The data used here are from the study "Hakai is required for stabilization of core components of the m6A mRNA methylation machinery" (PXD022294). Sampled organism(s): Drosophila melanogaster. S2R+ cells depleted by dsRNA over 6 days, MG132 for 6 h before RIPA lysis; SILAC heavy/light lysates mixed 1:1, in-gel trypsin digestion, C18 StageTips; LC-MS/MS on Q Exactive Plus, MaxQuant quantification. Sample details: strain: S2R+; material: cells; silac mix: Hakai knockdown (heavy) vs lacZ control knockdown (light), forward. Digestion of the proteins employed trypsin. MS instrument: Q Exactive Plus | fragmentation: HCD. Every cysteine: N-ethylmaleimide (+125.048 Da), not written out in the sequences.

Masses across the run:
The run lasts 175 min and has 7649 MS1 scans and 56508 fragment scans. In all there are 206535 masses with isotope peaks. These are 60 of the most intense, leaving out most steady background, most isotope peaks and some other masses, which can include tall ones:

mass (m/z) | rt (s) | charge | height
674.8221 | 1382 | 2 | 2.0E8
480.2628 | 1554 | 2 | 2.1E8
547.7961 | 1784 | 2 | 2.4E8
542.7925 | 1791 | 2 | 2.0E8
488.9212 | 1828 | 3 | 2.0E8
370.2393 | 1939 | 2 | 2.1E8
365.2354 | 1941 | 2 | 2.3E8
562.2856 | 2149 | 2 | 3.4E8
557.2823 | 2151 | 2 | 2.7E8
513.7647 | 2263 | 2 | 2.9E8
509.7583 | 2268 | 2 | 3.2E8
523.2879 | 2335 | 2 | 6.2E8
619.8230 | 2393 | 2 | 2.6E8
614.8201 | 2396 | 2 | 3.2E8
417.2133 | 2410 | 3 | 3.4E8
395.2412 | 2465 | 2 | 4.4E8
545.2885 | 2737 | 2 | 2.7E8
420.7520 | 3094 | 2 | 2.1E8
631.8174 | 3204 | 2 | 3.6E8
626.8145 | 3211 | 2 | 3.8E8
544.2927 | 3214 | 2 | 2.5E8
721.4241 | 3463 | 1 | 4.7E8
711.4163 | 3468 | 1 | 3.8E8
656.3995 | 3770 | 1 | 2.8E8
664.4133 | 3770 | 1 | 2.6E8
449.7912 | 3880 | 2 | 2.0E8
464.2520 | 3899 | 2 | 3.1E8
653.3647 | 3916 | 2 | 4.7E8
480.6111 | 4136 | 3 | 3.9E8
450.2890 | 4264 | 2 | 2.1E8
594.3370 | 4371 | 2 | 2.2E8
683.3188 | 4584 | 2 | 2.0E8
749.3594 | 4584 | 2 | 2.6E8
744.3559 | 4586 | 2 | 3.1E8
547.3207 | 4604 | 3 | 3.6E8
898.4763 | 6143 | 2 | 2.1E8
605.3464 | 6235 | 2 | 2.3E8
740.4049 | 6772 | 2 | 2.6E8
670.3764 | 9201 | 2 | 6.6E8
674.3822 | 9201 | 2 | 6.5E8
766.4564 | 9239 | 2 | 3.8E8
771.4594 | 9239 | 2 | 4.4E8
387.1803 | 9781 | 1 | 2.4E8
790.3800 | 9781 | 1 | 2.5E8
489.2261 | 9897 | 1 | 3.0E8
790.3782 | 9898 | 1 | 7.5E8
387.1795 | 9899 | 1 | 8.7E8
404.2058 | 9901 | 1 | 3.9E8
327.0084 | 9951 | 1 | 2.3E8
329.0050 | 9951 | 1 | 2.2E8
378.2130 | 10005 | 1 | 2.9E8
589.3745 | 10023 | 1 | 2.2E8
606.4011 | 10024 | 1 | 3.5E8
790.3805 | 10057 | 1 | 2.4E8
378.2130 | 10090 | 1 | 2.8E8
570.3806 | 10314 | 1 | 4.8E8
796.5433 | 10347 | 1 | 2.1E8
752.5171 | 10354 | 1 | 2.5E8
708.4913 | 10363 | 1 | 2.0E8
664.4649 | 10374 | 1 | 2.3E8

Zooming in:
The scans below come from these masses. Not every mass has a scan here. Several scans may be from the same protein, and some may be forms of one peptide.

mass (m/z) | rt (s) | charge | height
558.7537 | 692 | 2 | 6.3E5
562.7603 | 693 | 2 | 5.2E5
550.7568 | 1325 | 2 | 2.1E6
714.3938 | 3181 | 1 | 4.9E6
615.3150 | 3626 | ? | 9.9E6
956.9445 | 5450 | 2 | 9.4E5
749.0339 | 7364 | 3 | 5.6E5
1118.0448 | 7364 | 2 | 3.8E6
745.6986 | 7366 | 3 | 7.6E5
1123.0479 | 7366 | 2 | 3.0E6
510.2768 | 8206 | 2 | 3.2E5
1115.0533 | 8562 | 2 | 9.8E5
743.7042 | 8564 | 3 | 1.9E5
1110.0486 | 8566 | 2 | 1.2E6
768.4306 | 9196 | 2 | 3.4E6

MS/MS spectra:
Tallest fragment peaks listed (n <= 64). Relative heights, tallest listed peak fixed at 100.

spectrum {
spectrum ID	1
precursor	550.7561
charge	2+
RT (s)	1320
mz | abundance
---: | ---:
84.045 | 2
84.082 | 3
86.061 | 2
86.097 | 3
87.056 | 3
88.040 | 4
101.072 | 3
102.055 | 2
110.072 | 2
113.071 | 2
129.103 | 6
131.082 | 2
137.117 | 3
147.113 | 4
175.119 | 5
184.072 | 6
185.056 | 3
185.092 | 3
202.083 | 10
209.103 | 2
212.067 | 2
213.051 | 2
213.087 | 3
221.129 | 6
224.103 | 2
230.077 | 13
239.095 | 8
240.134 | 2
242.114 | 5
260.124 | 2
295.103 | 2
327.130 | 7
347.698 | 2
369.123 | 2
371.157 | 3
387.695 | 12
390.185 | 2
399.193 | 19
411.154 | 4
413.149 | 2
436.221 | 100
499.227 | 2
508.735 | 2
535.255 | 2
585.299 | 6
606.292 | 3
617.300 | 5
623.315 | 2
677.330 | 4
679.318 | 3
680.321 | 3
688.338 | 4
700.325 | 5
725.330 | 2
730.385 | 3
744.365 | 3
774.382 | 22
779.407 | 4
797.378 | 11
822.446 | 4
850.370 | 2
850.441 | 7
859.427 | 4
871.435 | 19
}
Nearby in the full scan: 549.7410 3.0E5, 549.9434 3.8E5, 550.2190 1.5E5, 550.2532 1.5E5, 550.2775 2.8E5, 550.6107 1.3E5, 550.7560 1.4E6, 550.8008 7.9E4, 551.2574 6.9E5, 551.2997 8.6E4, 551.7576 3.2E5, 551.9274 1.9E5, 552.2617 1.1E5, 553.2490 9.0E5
Peptide: NDPPAAMQEK (99%)
Protein: GH05942p (DmTOM1, Q9VSZ1)
Fragment assignments: y1+ at 147.113, y4+ at 535.255, y5+ at 606.292, y6+ at 677.330, y7+ at 774.382, y7++ at 387.695, y8+ at 871.435, y8++ at 436.221, b2+ at 230.077, b3+ at 327.130, y1-H2O+ at 129.103, b2-H2O+ at 212.067, b2-NH3+ at 213.051, a1+ at 87.056, a2+ at 202.083, int. DP-CO at 185.092, int. DP at 213.087, int. PAA at 240.134, E-H2O immonium at 84.045, K-NH3 immonium at 84.082, D immonium at 88.040, Q immonium at 101.072, E immonium at 102.055

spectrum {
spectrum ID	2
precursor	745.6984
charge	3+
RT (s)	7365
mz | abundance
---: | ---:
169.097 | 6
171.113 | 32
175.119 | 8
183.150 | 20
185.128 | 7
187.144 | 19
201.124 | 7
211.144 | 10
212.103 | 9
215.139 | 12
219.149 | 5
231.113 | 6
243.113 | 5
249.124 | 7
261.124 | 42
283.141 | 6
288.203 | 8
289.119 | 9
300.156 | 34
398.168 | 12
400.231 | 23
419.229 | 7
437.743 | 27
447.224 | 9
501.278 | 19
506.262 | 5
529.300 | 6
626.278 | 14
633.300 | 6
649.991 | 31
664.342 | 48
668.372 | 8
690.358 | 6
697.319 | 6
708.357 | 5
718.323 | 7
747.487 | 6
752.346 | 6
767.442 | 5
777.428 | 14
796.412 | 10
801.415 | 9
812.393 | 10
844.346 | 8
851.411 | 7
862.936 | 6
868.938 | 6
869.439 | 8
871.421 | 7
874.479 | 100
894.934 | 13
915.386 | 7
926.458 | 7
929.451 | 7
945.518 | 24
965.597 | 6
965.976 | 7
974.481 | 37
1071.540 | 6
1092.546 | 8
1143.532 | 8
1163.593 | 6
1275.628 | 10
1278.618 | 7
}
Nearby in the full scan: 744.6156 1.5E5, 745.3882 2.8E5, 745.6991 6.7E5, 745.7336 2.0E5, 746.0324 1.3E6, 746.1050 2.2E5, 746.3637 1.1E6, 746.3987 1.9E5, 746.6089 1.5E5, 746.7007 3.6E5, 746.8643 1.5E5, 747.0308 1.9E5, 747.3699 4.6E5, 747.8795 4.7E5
Peptide: GIEFPANDLDAM[Oxidation]APIYTPQR (99%)
Protein: GH05942p (DmTOM1, Q9VSZ1)
Fragment assignments: y1+ at 175.119, y3+ at 400.231, y4+ at 501.278, y5+ at 664.342, y6+ at 777.428, y7+ at 874.479, y7++ at 437.743, y8+ at 945.518, y9+ at 1092.546, y10+ at 1163.593, y11+ at 1278.618, y16++ at 894.934, b2+ at 171.113, b3+ at 300.156, b4+ at 447.224, b11+ at 1143.532, y16-CH4SO++ at 862.936, a4+ at 419.229, int. PA at 169.097, int. PI-CO at 183.150, int. PI at 211.144, int. PAN at 283.141, int. PAND at 398.168, int. PANDLD at 626.278

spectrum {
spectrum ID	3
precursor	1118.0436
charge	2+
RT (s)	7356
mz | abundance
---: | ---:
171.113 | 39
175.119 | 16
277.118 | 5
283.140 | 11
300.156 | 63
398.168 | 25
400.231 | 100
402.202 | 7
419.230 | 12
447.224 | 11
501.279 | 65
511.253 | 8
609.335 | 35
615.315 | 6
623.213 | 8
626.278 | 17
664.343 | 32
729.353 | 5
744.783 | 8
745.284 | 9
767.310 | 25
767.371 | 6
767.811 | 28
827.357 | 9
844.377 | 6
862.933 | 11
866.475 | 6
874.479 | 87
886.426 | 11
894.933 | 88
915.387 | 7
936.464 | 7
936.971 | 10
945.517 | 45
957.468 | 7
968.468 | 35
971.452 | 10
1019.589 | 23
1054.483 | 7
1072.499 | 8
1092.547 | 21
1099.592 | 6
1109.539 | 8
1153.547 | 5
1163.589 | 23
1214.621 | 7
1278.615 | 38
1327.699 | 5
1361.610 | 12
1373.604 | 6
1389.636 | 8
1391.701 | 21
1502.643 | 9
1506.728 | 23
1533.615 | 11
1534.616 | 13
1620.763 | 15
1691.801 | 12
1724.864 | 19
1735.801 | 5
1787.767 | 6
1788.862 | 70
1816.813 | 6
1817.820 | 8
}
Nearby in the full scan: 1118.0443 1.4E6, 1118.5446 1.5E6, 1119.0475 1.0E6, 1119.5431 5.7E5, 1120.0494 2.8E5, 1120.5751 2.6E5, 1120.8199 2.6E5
Same neutral mass as scan 2, in a different charge state and at about the same time. Recurring here: scan 2's y4+, y5+, y7+, y8+, y9+, y10+, y11+ and y16++.
Peptide: GIEFPANDLDAM[Oxidation]APIYTPQR (99%)
Protein: GH05942p (DmTOM1, Q9VSZ1)
Fragment assignments: y1+ at 175.119, y3+ at 400.231, y4+ at 501.279, y5+ at 664.343, y7+ at 874.479, y8+ at 945.517, y9+ at 1092.547, y10+ at 1163.589, y11+ at 1278.615, y12+ at 1391.701, y13+ at 1506.728, y14+ at 1620.763, y15+ at 1691.801, y16+ at 1788.862, y16++ at 894.933, y17++ at 968.468, b2+ at 171.113, b3+ at 300.156, b4+ at 447.224, b6+ at 615.315, b7+ at 729.353, b8+ at 844.377, b9+ at 957.468, b10+ at 1072.499, b13+ at 1361.610, y10-CH4SO+ at 1099.592, y11-CH4SO+ at 1214.621, y12-CH4SO+ at 1327.699, y16-CH4SO+ at 1724.864, y16-CH4SO++ at 862.933, y16-NH3++ at 886.426, y17-CH4SO++ at 936.464, b8-NH3+ at 827.357, b10-H2O+ at 1054.483, a4+ at 419.230, p-NH3++ at 1109.539, int. EF at 277.118, int. PAN at 283.140, int. PAND at 398.168, int. PANDL at 511.253, int. PANDLD at 626.278, y17-CH4SO++ isotope at 936.971

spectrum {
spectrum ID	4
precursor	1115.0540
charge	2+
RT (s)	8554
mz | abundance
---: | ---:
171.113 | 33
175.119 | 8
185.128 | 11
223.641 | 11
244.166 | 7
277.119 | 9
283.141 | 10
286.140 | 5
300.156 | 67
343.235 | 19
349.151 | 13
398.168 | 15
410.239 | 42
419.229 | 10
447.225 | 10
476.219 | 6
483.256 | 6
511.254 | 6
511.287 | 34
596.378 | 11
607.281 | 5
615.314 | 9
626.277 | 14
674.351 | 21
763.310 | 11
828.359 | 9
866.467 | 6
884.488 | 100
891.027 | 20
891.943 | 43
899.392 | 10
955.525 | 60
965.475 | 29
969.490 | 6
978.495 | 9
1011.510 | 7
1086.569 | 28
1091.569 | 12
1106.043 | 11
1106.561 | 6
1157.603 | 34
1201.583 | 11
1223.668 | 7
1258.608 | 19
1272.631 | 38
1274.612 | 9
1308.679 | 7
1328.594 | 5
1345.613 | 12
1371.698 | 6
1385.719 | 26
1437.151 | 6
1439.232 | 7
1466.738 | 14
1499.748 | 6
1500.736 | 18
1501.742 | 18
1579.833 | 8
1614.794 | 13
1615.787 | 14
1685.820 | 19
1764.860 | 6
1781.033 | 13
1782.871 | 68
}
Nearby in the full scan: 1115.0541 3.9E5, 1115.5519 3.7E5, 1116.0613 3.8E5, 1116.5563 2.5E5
Relative to scan 3, this peptide measures about 5.98 Da lighter. Shared peaks include that scan's b2+, b3+, b4+ and b6+. Shifted by that mass: scan 3's y9+ to 1086.569, y10+ to 1157.603, y11+ to 1272.631, y12+ to 1385.719, y13+ to 1500.736.
Peptide: GIEFPANDLDAMAPIYTPQR[Label:13C(6)15N(4)] (99%)
Protein: GH05942p (DmTOM1, Q9VSZ1)
Fragment assignments: y1+ at 185.128, y3+ at 410.239, y4+ at 511.287, y5+ at 674.351, y7+ at 884.488, y8+ at 955.525, y9+ at 1086.569, y10+ at 1157.603, y11+ at 1272.631, y12+ at 1385.719, y13+ at 1500.736, y14+ at 1614.794, y15+ at 1685.820, y16+ at 1782.871, y16++ at 891.943, y17++ at 965.475, b2+ at 171.113, b3+ at 300.156, b4+ at 447.225, b6+ at 615.314, b13+ at 1345.613, y16-H2O+ at 1764.860, b13-NH3+ at 1328.594, a4+ at 419.229, p-H2O++ at 1106.043, int. EF at 277.119, int. PAN at 283.141, int. PAND at 398.168, int. PANDL at 511.254, int. PANDLD at 626.277, y13+ isotope at 1501.742, y14+ isotope at 1615.787

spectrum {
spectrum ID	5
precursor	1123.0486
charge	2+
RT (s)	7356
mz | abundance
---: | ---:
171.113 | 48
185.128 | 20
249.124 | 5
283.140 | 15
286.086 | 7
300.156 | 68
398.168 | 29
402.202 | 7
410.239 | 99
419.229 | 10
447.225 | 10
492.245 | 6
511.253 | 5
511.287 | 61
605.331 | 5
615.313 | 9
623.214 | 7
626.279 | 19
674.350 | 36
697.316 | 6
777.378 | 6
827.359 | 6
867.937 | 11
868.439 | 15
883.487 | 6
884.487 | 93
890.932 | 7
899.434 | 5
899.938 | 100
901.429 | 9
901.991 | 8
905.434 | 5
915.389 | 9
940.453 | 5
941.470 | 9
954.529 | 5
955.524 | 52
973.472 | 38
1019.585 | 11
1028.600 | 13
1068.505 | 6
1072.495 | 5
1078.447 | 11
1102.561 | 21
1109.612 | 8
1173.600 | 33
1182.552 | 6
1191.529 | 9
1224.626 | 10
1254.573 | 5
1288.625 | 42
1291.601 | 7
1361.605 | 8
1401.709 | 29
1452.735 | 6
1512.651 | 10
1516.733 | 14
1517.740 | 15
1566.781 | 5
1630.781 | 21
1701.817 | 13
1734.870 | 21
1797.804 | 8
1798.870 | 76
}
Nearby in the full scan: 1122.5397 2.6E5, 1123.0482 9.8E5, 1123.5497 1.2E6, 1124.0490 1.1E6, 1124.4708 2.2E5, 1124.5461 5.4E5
Compared with scan 2, the neutral mass is about 10.01 Da heavier. Shared peaks include scan 2's b2+, b3+ and b4+. Shifted by that mass: that scan's y1+ to 185.128, y3+ to 410.239, y4+ to 511.287, y5+ to 674.350, y7+ to 884.487.
Peptide: GIEFPANDLDAM[Oxidation]APIYTPQR[Label:13C(6)15N(4)] (99%)
Protein: GH05942p (DmTOM1, Q9VSZ1)
Fragment assignments: y1+ at 185.128, y3+ at 410.239, y4+ at 511.287, y5+ at 674.350, y7+ at 884.487, y8+ at 955.524, y9+ at 1102.561, y10+ at 1173.600, y11+ at 1288.625, y12+ at 1401.709, y13+ at 1516.733, y14+ at 1630.781, y15+ at 1701.817, y16+ at 1798.870, y16++ at 899.938, y17++ at 973.472, b2+ at 171.113, b3+ at 300.156, b4+ at 447.225, b6+ at 615.313, b10+ at 1072.495, b13+ at 1361.605, y11-CH4SO+ at 1224.626, y13-CH4SO+ at 1452.735, y14-CH4SO+ at 1566.781, y16-CH4SO+ at 1734.870, y16-CH4SO++ at 867.937, y16-H2O++ at 890.932, y17-CH4SO++ at 941.470, b8-NH3+ at 827.359, a4+ at 419.229, int. PAN at 283.140, int. PAND at 398.168, int. PANDL at 511.253, int. PANDLD at 626.279, y16-CH4SO++ isotope at 868.439, y13+ isotope at 1517.740

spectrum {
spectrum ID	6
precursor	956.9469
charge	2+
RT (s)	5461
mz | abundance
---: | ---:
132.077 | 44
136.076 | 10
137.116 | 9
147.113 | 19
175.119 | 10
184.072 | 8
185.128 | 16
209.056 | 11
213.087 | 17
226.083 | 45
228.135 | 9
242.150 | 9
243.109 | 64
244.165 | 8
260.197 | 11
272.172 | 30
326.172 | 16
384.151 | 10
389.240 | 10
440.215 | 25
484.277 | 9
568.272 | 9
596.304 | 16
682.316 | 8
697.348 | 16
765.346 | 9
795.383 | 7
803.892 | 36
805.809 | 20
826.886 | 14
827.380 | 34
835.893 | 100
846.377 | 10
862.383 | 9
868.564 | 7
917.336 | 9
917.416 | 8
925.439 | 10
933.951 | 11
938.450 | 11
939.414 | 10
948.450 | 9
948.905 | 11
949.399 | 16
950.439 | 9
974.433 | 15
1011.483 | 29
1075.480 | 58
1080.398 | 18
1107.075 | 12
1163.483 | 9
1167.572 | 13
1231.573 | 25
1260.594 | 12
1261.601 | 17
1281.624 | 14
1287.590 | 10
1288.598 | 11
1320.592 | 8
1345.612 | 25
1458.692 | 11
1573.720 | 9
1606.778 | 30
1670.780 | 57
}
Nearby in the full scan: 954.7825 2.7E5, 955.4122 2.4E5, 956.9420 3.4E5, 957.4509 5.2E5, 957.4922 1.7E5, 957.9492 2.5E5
Peptide: NQPDLNGVTQM[Oxidation]YM[Oxidation]ELK (99%)
Protein: GH05942p (DmTOM1, Q9VSZ1)
Fragment assignments: y1+ at 147.113, y2+ at 260.197, y3+ at 389.240, y6+ at 846.377, y7+ at 974.433, y8+ at 1075.480, y10+ at 1231.573, y11+ at 1345.612, y12+ at 1458.692, y13+ at 1573.720, y14+ at 1670.780, y14++ at 835.893, b2+ at 243.109, b5+ at 568.272, b6+ at 682.316, y8-CH4SO+ at 1011.483, y10-CH4SO+ at 1167.572, y14-CH4SO+ at 1606.778, y14-CH4SO++ at 803.892, y14-H2O++ at 826.886, y14-NH3++ at 827.380, b2-NH3+ at 226.083, int. PD at 213.087, int. LN at 228.135, int. PDL at 326.172, int. PDLN at 440.215, int. PDLNGV at 596.304, Y immonium at 136.076

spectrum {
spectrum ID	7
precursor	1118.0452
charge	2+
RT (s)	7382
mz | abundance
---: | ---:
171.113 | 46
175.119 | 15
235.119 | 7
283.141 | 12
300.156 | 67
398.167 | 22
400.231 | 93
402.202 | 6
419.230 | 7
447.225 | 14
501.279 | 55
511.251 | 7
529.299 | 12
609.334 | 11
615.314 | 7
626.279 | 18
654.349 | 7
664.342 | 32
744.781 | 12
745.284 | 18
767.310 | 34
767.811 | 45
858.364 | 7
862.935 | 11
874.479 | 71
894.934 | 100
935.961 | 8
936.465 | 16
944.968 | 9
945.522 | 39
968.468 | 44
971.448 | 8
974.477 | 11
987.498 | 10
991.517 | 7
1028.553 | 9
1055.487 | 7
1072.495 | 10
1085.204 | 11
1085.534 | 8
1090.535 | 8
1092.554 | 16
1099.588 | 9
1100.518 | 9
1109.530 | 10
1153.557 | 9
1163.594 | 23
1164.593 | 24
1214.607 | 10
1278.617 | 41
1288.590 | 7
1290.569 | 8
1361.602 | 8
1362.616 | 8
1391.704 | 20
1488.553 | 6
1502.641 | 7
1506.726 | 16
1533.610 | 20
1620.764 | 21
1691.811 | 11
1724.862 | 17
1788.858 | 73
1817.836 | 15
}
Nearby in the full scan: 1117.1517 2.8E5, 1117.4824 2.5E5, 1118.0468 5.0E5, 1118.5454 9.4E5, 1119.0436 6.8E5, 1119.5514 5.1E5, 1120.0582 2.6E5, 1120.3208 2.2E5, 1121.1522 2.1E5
The same neutral mass as scan 2, at another charge and at about the same time. Shared peaks include scan 2's y4+, y5+, y7+, y8+, y9+, y10+, y11+ and y16++.
Peptide: GIEFPANDLDAM[Oxidation]APIYTPQR (99%)
Protein: GH05942p (DmTOM1, Q9VSZ1)
Fragment assignments: y1+ at 175.119, y3+ at 400.231, y4+ at 501.279, y5+ at 664.342, y7+ at 874.479, y8+ at 945.522, y9+ at 1092.554, y10+ at 1163.594, y11+ at 1278.617, y12+ at 1391.704, y13+ at 1506.726, y14+ at 1620.764, y15+ at 1691.811, y16+ at 1788.858, y16++ at 894.934, y17++ at 968.468, b2+ at 171.113, b3+ at 300.156, b4+ at 447.225, b6+ at 615.314, b10+ at 1072.495, b12+ at 1290.569, b13+ at 1361.602, y9-CH4SO+ at 1028.553, y10-CH4SO+ at 1099.588, y16-CH4SO+ at 1724.862, y16-CH4SO++ at 862.935, y17-CH4SO++ at 936.465, b17-H2O+ at 1817.836, a4+ at 419.230, p-NH3++ at 1109.530, int. PAN at 283.141, int. PAND at 398.167, int. PANDL at 511.251, int. PANDLD at 626.279, y10+ isotope at 1164.593, b13+ isotope at 1362.616

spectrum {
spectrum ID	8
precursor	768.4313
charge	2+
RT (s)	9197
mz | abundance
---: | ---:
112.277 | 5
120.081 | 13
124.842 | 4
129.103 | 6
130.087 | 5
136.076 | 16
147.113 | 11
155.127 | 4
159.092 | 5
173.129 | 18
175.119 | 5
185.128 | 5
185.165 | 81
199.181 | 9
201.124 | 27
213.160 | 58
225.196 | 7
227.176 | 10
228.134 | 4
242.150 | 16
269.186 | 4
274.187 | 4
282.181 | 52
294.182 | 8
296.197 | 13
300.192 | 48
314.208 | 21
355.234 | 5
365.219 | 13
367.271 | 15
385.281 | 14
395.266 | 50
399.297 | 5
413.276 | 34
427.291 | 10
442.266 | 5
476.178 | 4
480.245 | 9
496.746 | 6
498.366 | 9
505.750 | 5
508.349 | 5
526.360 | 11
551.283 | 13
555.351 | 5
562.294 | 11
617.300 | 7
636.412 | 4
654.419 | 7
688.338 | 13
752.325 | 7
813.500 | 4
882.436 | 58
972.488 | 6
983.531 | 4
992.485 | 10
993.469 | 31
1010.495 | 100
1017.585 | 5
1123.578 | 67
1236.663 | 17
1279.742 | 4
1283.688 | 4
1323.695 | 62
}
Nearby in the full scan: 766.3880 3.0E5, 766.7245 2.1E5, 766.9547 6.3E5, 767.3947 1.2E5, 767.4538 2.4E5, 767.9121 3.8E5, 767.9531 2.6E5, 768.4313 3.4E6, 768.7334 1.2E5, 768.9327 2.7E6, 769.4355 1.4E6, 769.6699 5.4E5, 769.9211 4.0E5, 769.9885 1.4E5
Peptide: VLSLIQIW[Dioxidation]ADAFK (90%)
Protein: GH05942p (DmTOM1, Q9VSZ1)
Fragment assignments: y1+ at 147.113, y2+ at 294.182, y3+ at 365.219, y4+ at 480.245, y5+ at 551.283, y7+ at 882.436, y8+ at 1010.495, y8++ at 505.750, y9+ at 1123.578, y9++ at 562.294, y10+ at 1236.663, y11+ at 1323.695, b2+ at 213.160, b3+ at 300.192, b4+ at 413.276, b5+ at 526.360, b6+ at 654.419, y1-H2O+ at 129.103, y1-NH3+ at 130.087, y6-NH3+ at 752.325, y8-H2O+ at 992.485, y8-NH3+ at 993.469, y8-H2O++ at 496.746, b3-H2O+ at 282.181, b4-H2O+ at 395.266, b5-H2O+ at 508.349, b6-H2O+ at 636.412, a2+ at 185.165, a4+ at 385.281, a5+ at 498.366, int. LS-CO at 173.129, int. LI-CO at 199.181, int. LS at 201.124, int. LI at 227.176, int. IQ at 242.150, int. LSL-H2O at 296.197, int. LSL at 314.208, int. LIQ at 355.234, int. LSLI at 427.291, int. SLIQ at 442.266, int. W[Dioxidation]ADA at 476.178, F immonium at 120.081, W immonium at 159.092

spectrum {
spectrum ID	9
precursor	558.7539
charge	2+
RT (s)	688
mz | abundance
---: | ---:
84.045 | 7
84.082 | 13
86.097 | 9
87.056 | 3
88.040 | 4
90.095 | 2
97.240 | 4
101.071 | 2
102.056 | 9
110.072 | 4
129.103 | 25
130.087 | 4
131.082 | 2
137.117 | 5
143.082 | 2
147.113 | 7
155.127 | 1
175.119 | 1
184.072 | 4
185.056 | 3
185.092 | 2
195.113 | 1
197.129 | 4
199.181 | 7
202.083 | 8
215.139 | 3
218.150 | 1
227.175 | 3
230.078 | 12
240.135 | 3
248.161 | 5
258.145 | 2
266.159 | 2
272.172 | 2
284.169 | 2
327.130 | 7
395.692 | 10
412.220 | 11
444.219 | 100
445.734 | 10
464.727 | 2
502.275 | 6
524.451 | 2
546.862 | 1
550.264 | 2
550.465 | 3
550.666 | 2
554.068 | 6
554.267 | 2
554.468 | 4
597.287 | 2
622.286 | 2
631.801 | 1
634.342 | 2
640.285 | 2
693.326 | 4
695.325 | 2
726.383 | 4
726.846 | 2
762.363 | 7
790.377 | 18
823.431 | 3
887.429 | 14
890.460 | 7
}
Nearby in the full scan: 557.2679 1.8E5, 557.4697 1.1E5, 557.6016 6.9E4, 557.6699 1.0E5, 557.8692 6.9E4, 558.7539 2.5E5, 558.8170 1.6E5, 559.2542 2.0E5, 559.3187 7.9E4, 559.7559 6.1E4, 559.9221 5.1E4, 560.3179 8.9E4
Compared with scan 1, this peptide measures about 16.00 Da heavier. Recurring here: scan 1's b2+, b3+ and y1+. Moved by the same mass, divided by the ion's charge: that scan's y5+ to 622.286, y6+ to 693.326, y7+ to 790.377, y7++ to 395.692, y8+ to 887.429.
Peptide: NDPPAAM[Oxidation]QEK (98%)
Protein: GH05942p (DmTOM1, Q9VSZ1)
Fragment assignments: y1+ at 147.113, y5+ at 622.286, y6+ at 693.326, y7+ at 790.377, y7++ at 395.692, y8+ at 887.429, y8++ at 444.219, b2+ at 230.078, b3+ at 327.130, y1-H2O+ at 129.103, y1-NH3+ at 130.087, y2-H2O+ at 258.145, y7-CH4SO+ at 726.383, y8-CH4SO+ at 823.431, y8-CH4SO++ at 412.220, a1+ at 87.056, a2+ at 202.083, int. AA at 143.082, int. PP at 195.113, int. PAA at 240.135, E-H2O immonium at 84.045, K-NH3 immonium at 84.082, D immonium at 88.040, Q immonium at 101.071, E immonium at 102.056

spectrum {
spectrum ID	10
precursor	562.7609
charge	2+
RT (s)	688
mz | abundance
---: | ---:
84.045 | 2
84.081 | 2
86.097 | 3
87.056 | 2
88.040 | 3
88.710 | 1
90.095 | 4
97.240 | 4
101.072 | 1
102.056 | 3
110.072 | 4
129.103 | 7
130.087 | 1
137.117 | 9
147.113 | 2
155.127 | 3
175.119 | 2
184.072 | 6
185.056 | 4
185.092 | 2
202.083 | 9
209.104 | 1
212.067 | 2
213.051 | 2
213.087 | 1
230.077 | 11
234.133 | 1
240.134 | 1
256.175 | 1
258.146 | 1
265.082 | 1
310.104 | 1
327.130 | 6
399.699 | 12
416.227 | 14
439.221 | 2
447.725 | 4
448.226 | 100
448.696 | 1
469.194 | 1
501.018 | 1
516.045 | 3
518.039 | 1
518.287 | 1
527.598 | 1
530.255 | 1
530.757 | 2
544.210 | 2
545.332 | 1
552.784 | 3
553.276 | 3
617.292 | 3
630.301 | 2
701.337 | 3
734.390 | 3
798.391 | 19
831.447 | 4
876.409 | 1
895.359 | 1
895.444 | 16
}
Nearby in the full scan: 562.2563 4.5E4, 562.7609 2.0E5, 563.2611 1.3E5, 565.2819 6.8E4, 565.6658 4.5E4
Relative to scan 9, the neutral mass is about 8.01 Da heavier. The peaks in common include that scan's b2+ and b3+. Shifted by that mass, divided by the ion's charge: scan 9's y1+ to 155.127, y5+ to 630.301, y6+ to 701.337, y7+ to 798.391, y7++ to 399.699.
Peptide: NDPPAAM[Oxidation]QEK[Label:13C(6)15N(2)] (99%)
Protein: GH05942p (DmTOM1, Q9VSZ1)
Fragment assignments: y1+ at 155.127, y5+ at 630.301, y6+ at 701.337, y7+ at 798.391, y7++ at 399.699, y8+ at 895.444, y8++ at 448.226, b2+ at 230.077, b3+ at 327.130, y1-H2O+ at 137.117, y7-CH4SO+ at 734.390, y8-CH4SO+ at 831.447, y8-CH4SO++ at 416.227, y8-H2O++ at 439.221, b2-H2O+ at 212.067, b2-NH3+ at 213.051, b3-NH3+ at 310.104, a1+ at 87.056, a2+ at 202.083, int. DP-CO at 185.092, int. DP at 213.087, int. PAA at 240.134, E-H2O immonium at 84.045, D immonium at 88.040, Q immonium at 101.072, E immonium at 102.056

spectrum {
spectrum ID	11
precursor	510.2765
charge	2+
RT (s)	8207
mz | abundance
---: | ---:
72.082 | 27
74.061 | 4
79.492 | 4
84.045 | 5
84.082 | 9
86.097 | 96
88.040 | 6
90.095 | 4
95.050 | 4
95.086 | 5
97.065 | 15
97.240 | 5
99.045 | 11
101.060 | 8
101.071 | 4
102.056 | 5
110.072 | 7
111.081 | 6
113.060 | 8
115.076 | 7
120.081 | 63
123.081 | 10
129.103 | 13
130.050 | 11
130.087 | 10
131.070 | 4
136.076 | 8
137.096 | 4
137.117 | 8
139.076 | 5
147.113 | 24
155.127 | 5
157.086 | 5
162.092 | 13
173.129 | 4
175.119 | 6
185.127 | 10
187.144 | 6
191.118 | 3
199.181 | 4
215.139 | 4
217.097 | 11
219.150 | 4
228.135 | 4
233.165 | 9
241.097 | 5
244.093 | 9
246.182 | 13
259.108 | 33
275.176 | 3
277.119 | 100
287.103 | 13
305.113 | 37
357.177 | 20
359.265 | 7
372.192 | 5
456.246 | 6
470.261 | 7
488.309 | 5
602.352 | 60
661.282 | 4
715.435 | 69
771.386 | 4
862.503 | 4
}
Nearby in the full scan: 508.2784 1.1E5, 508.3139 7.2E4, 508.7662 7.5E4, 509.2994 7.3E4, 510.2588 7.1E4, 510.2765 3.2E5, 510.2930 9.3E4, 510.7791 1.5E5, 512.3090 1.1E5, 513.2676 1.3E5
Peptide: [Acetyl]-DFINELVK (70%); alternatively another sequence or form (30%)
Protein: GH05942p (DmTOM1, Q9VSZ1), if the peptide is right
Fragment assignments: y1+ at 147.113, y2+ at 246.182, y3+ at 359.265, y4+ at 488.309, y5+ at 602.352, y6+ at 715.435, y7+ at 862.503, b2+ at 305.113, b5+ at 661.282, y1-H2O+ at 129.103, y1-NH3+ at 130.087, b2-H2O+ at 287.103, a1+ at 130.050, a2+ at 277.119, int. IN at 228.135, int. NE at 244.093, int. INE at 357.177, int. NELV at 456.246, int. INEL at 470.261, V immonium at 72.082, E-H2O immonium at 84.045, K-NH3 immonium at 84.082, L/I immonium at 86.097, D immonium at 88.040, E immonium at 102.056, F immonium at 120.081

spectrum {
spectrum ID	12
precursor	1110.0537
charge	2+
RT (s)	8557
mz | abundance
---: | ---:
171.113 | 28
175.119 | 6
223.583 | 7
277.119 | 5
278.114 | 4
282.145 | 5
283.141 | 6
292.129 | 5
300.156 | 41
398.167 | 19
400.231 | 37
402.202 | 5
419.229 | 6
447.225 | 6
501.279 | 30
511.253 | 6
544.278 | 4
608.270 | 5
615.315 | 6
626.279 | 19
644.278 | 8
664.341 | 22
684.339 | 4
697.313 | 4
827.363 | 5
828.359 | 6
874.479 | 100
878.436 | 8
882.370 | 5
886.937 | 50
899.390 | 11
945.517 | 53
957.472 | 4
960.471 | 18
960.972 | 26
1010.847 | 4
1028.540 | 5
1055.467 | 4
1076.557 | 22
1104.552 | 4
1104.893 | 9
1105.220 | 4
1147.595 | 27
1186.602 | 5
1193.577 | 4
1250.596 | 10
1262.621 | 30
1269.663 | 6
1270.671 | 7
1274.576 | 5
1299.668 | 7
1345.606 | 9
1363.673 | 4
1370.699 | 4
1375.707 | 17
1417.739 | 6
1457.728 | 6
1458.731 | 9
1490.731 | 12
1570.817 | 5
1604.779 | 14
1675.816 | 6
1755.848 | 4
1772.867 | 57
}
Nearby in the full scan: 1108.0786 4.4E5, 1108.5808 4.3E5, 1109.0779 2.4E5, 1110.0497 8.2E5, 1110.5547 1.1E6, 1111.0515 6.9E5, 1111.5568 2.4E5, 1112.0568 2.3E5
Relative to scan 4, this peptide measures about 10.00 Da lighter. Recurring here: that scan's b2+, b3+, b4+, b6+ and b13+. Shifted by that mass: scan 4's y3+ to 400.231, y4+ to 501.279, y5+ to 664.341, y7+ to 874.479, y8+ to 945.517.
Peptide: GIEFPANDLDAMAPIYTPQR (90%)
Protein: GH05942p (DmTOM1, Q9VSZ1)
Fragment assignments: y1+ at 175.119, y3+ at 400.231, y4+ at 501.279, y5+ at 664.341, y7+ at 874.479, y8+ at 945.517, y9+ at 1076.557, y10+ at 1147.595, y11+ at 1262.621, y12+ at 1375.707, y13+ at 1490.731, y14+ at 1604.779, y15+ at 1675.816, y16+ at 1772.867, y16++ at 886.937, y17++ at 960.471, b2+ at 171.113, b3+ at 300.156, b4+ at 447.225, b5+ at 544.278, b6+ at 615.315, b9+ at 957.472, b12+ at 1274.576, b13+ at 1345.606, y16-NH3+ at 1755.848, b3-H2O+ at 282.145, b8-NH3+ at 827.363, b10-NH3+ at 1055.467, a4+ at 419.229, int. EF at 277.119, int. PAN at 283.141, int. PAND at 398.167, int. PANDL at 511.253, int. PANDLD at 626.279, y17++ isotope at 960.972

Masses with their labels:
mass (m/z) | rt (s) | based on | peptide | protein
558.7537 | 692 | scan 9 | NDPPAAM[Oxidation]QEK | DmTOM1
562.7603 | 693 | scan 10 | NDPPAAM[Oxidation]QEK[Label:13C(6)15N(2)] | DmTOM1
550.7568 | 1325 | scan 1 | NDPPAAMQEK | DmTOM1
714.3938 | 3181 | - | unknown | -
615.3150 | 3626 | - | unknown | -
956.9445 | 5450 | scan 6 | NQPDLNGVTQM[Oxidation]YM[Oxidation]ELK | DmTOM1
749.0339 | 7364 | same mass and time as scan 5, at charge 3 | GIEFPANDLDAM[Oxidation]APIYTPQR[Label:13C(6)15N(4)] | DmTOM1
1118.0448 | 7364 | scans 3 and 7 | GIEFPANDLDAM[Oxidation]APIYTPQR | DmTOM1
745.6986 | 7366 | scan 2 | GIEFPANDLDAM[Oxidation]APIYTPQR | DmTOM1
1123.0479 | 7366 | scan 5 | GIEFPANDLDAM[Oxidation]APIYTPQR[Label:13C(6)15N(4)] | DmTOM1
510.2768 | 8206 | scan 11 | [Acetyl]-DFINELVK (uncertain) | DmTOM1, if the peptide is right
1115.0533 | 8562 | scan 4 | GIEFPANDLDAMAPIYTPQR[Label:13C(6)15N(4)] | DmTOM1
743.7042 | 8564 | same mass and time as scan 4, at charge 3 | GIEFPANDLDAMAPIYTPQR[Label:13C(6)15N(4)] | DmTOM1
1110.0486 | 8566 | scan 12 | GIEFPANDLDAMAPIYTPQR | DmTOM1
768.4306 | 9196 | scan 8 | VLSLIQIW[Dioxidation]ADAFK | DmTOM1

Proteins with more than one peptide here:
- Scans 1, 2, 3, 4, 5, 6, 7, 8, 9, 10 and 12: 4 peptides of GH05942p (DmTOM1, Q9VSZ1). These scans cover residues 113-151 and 154-173 of its 543 residues. Scan 11 may belong here too.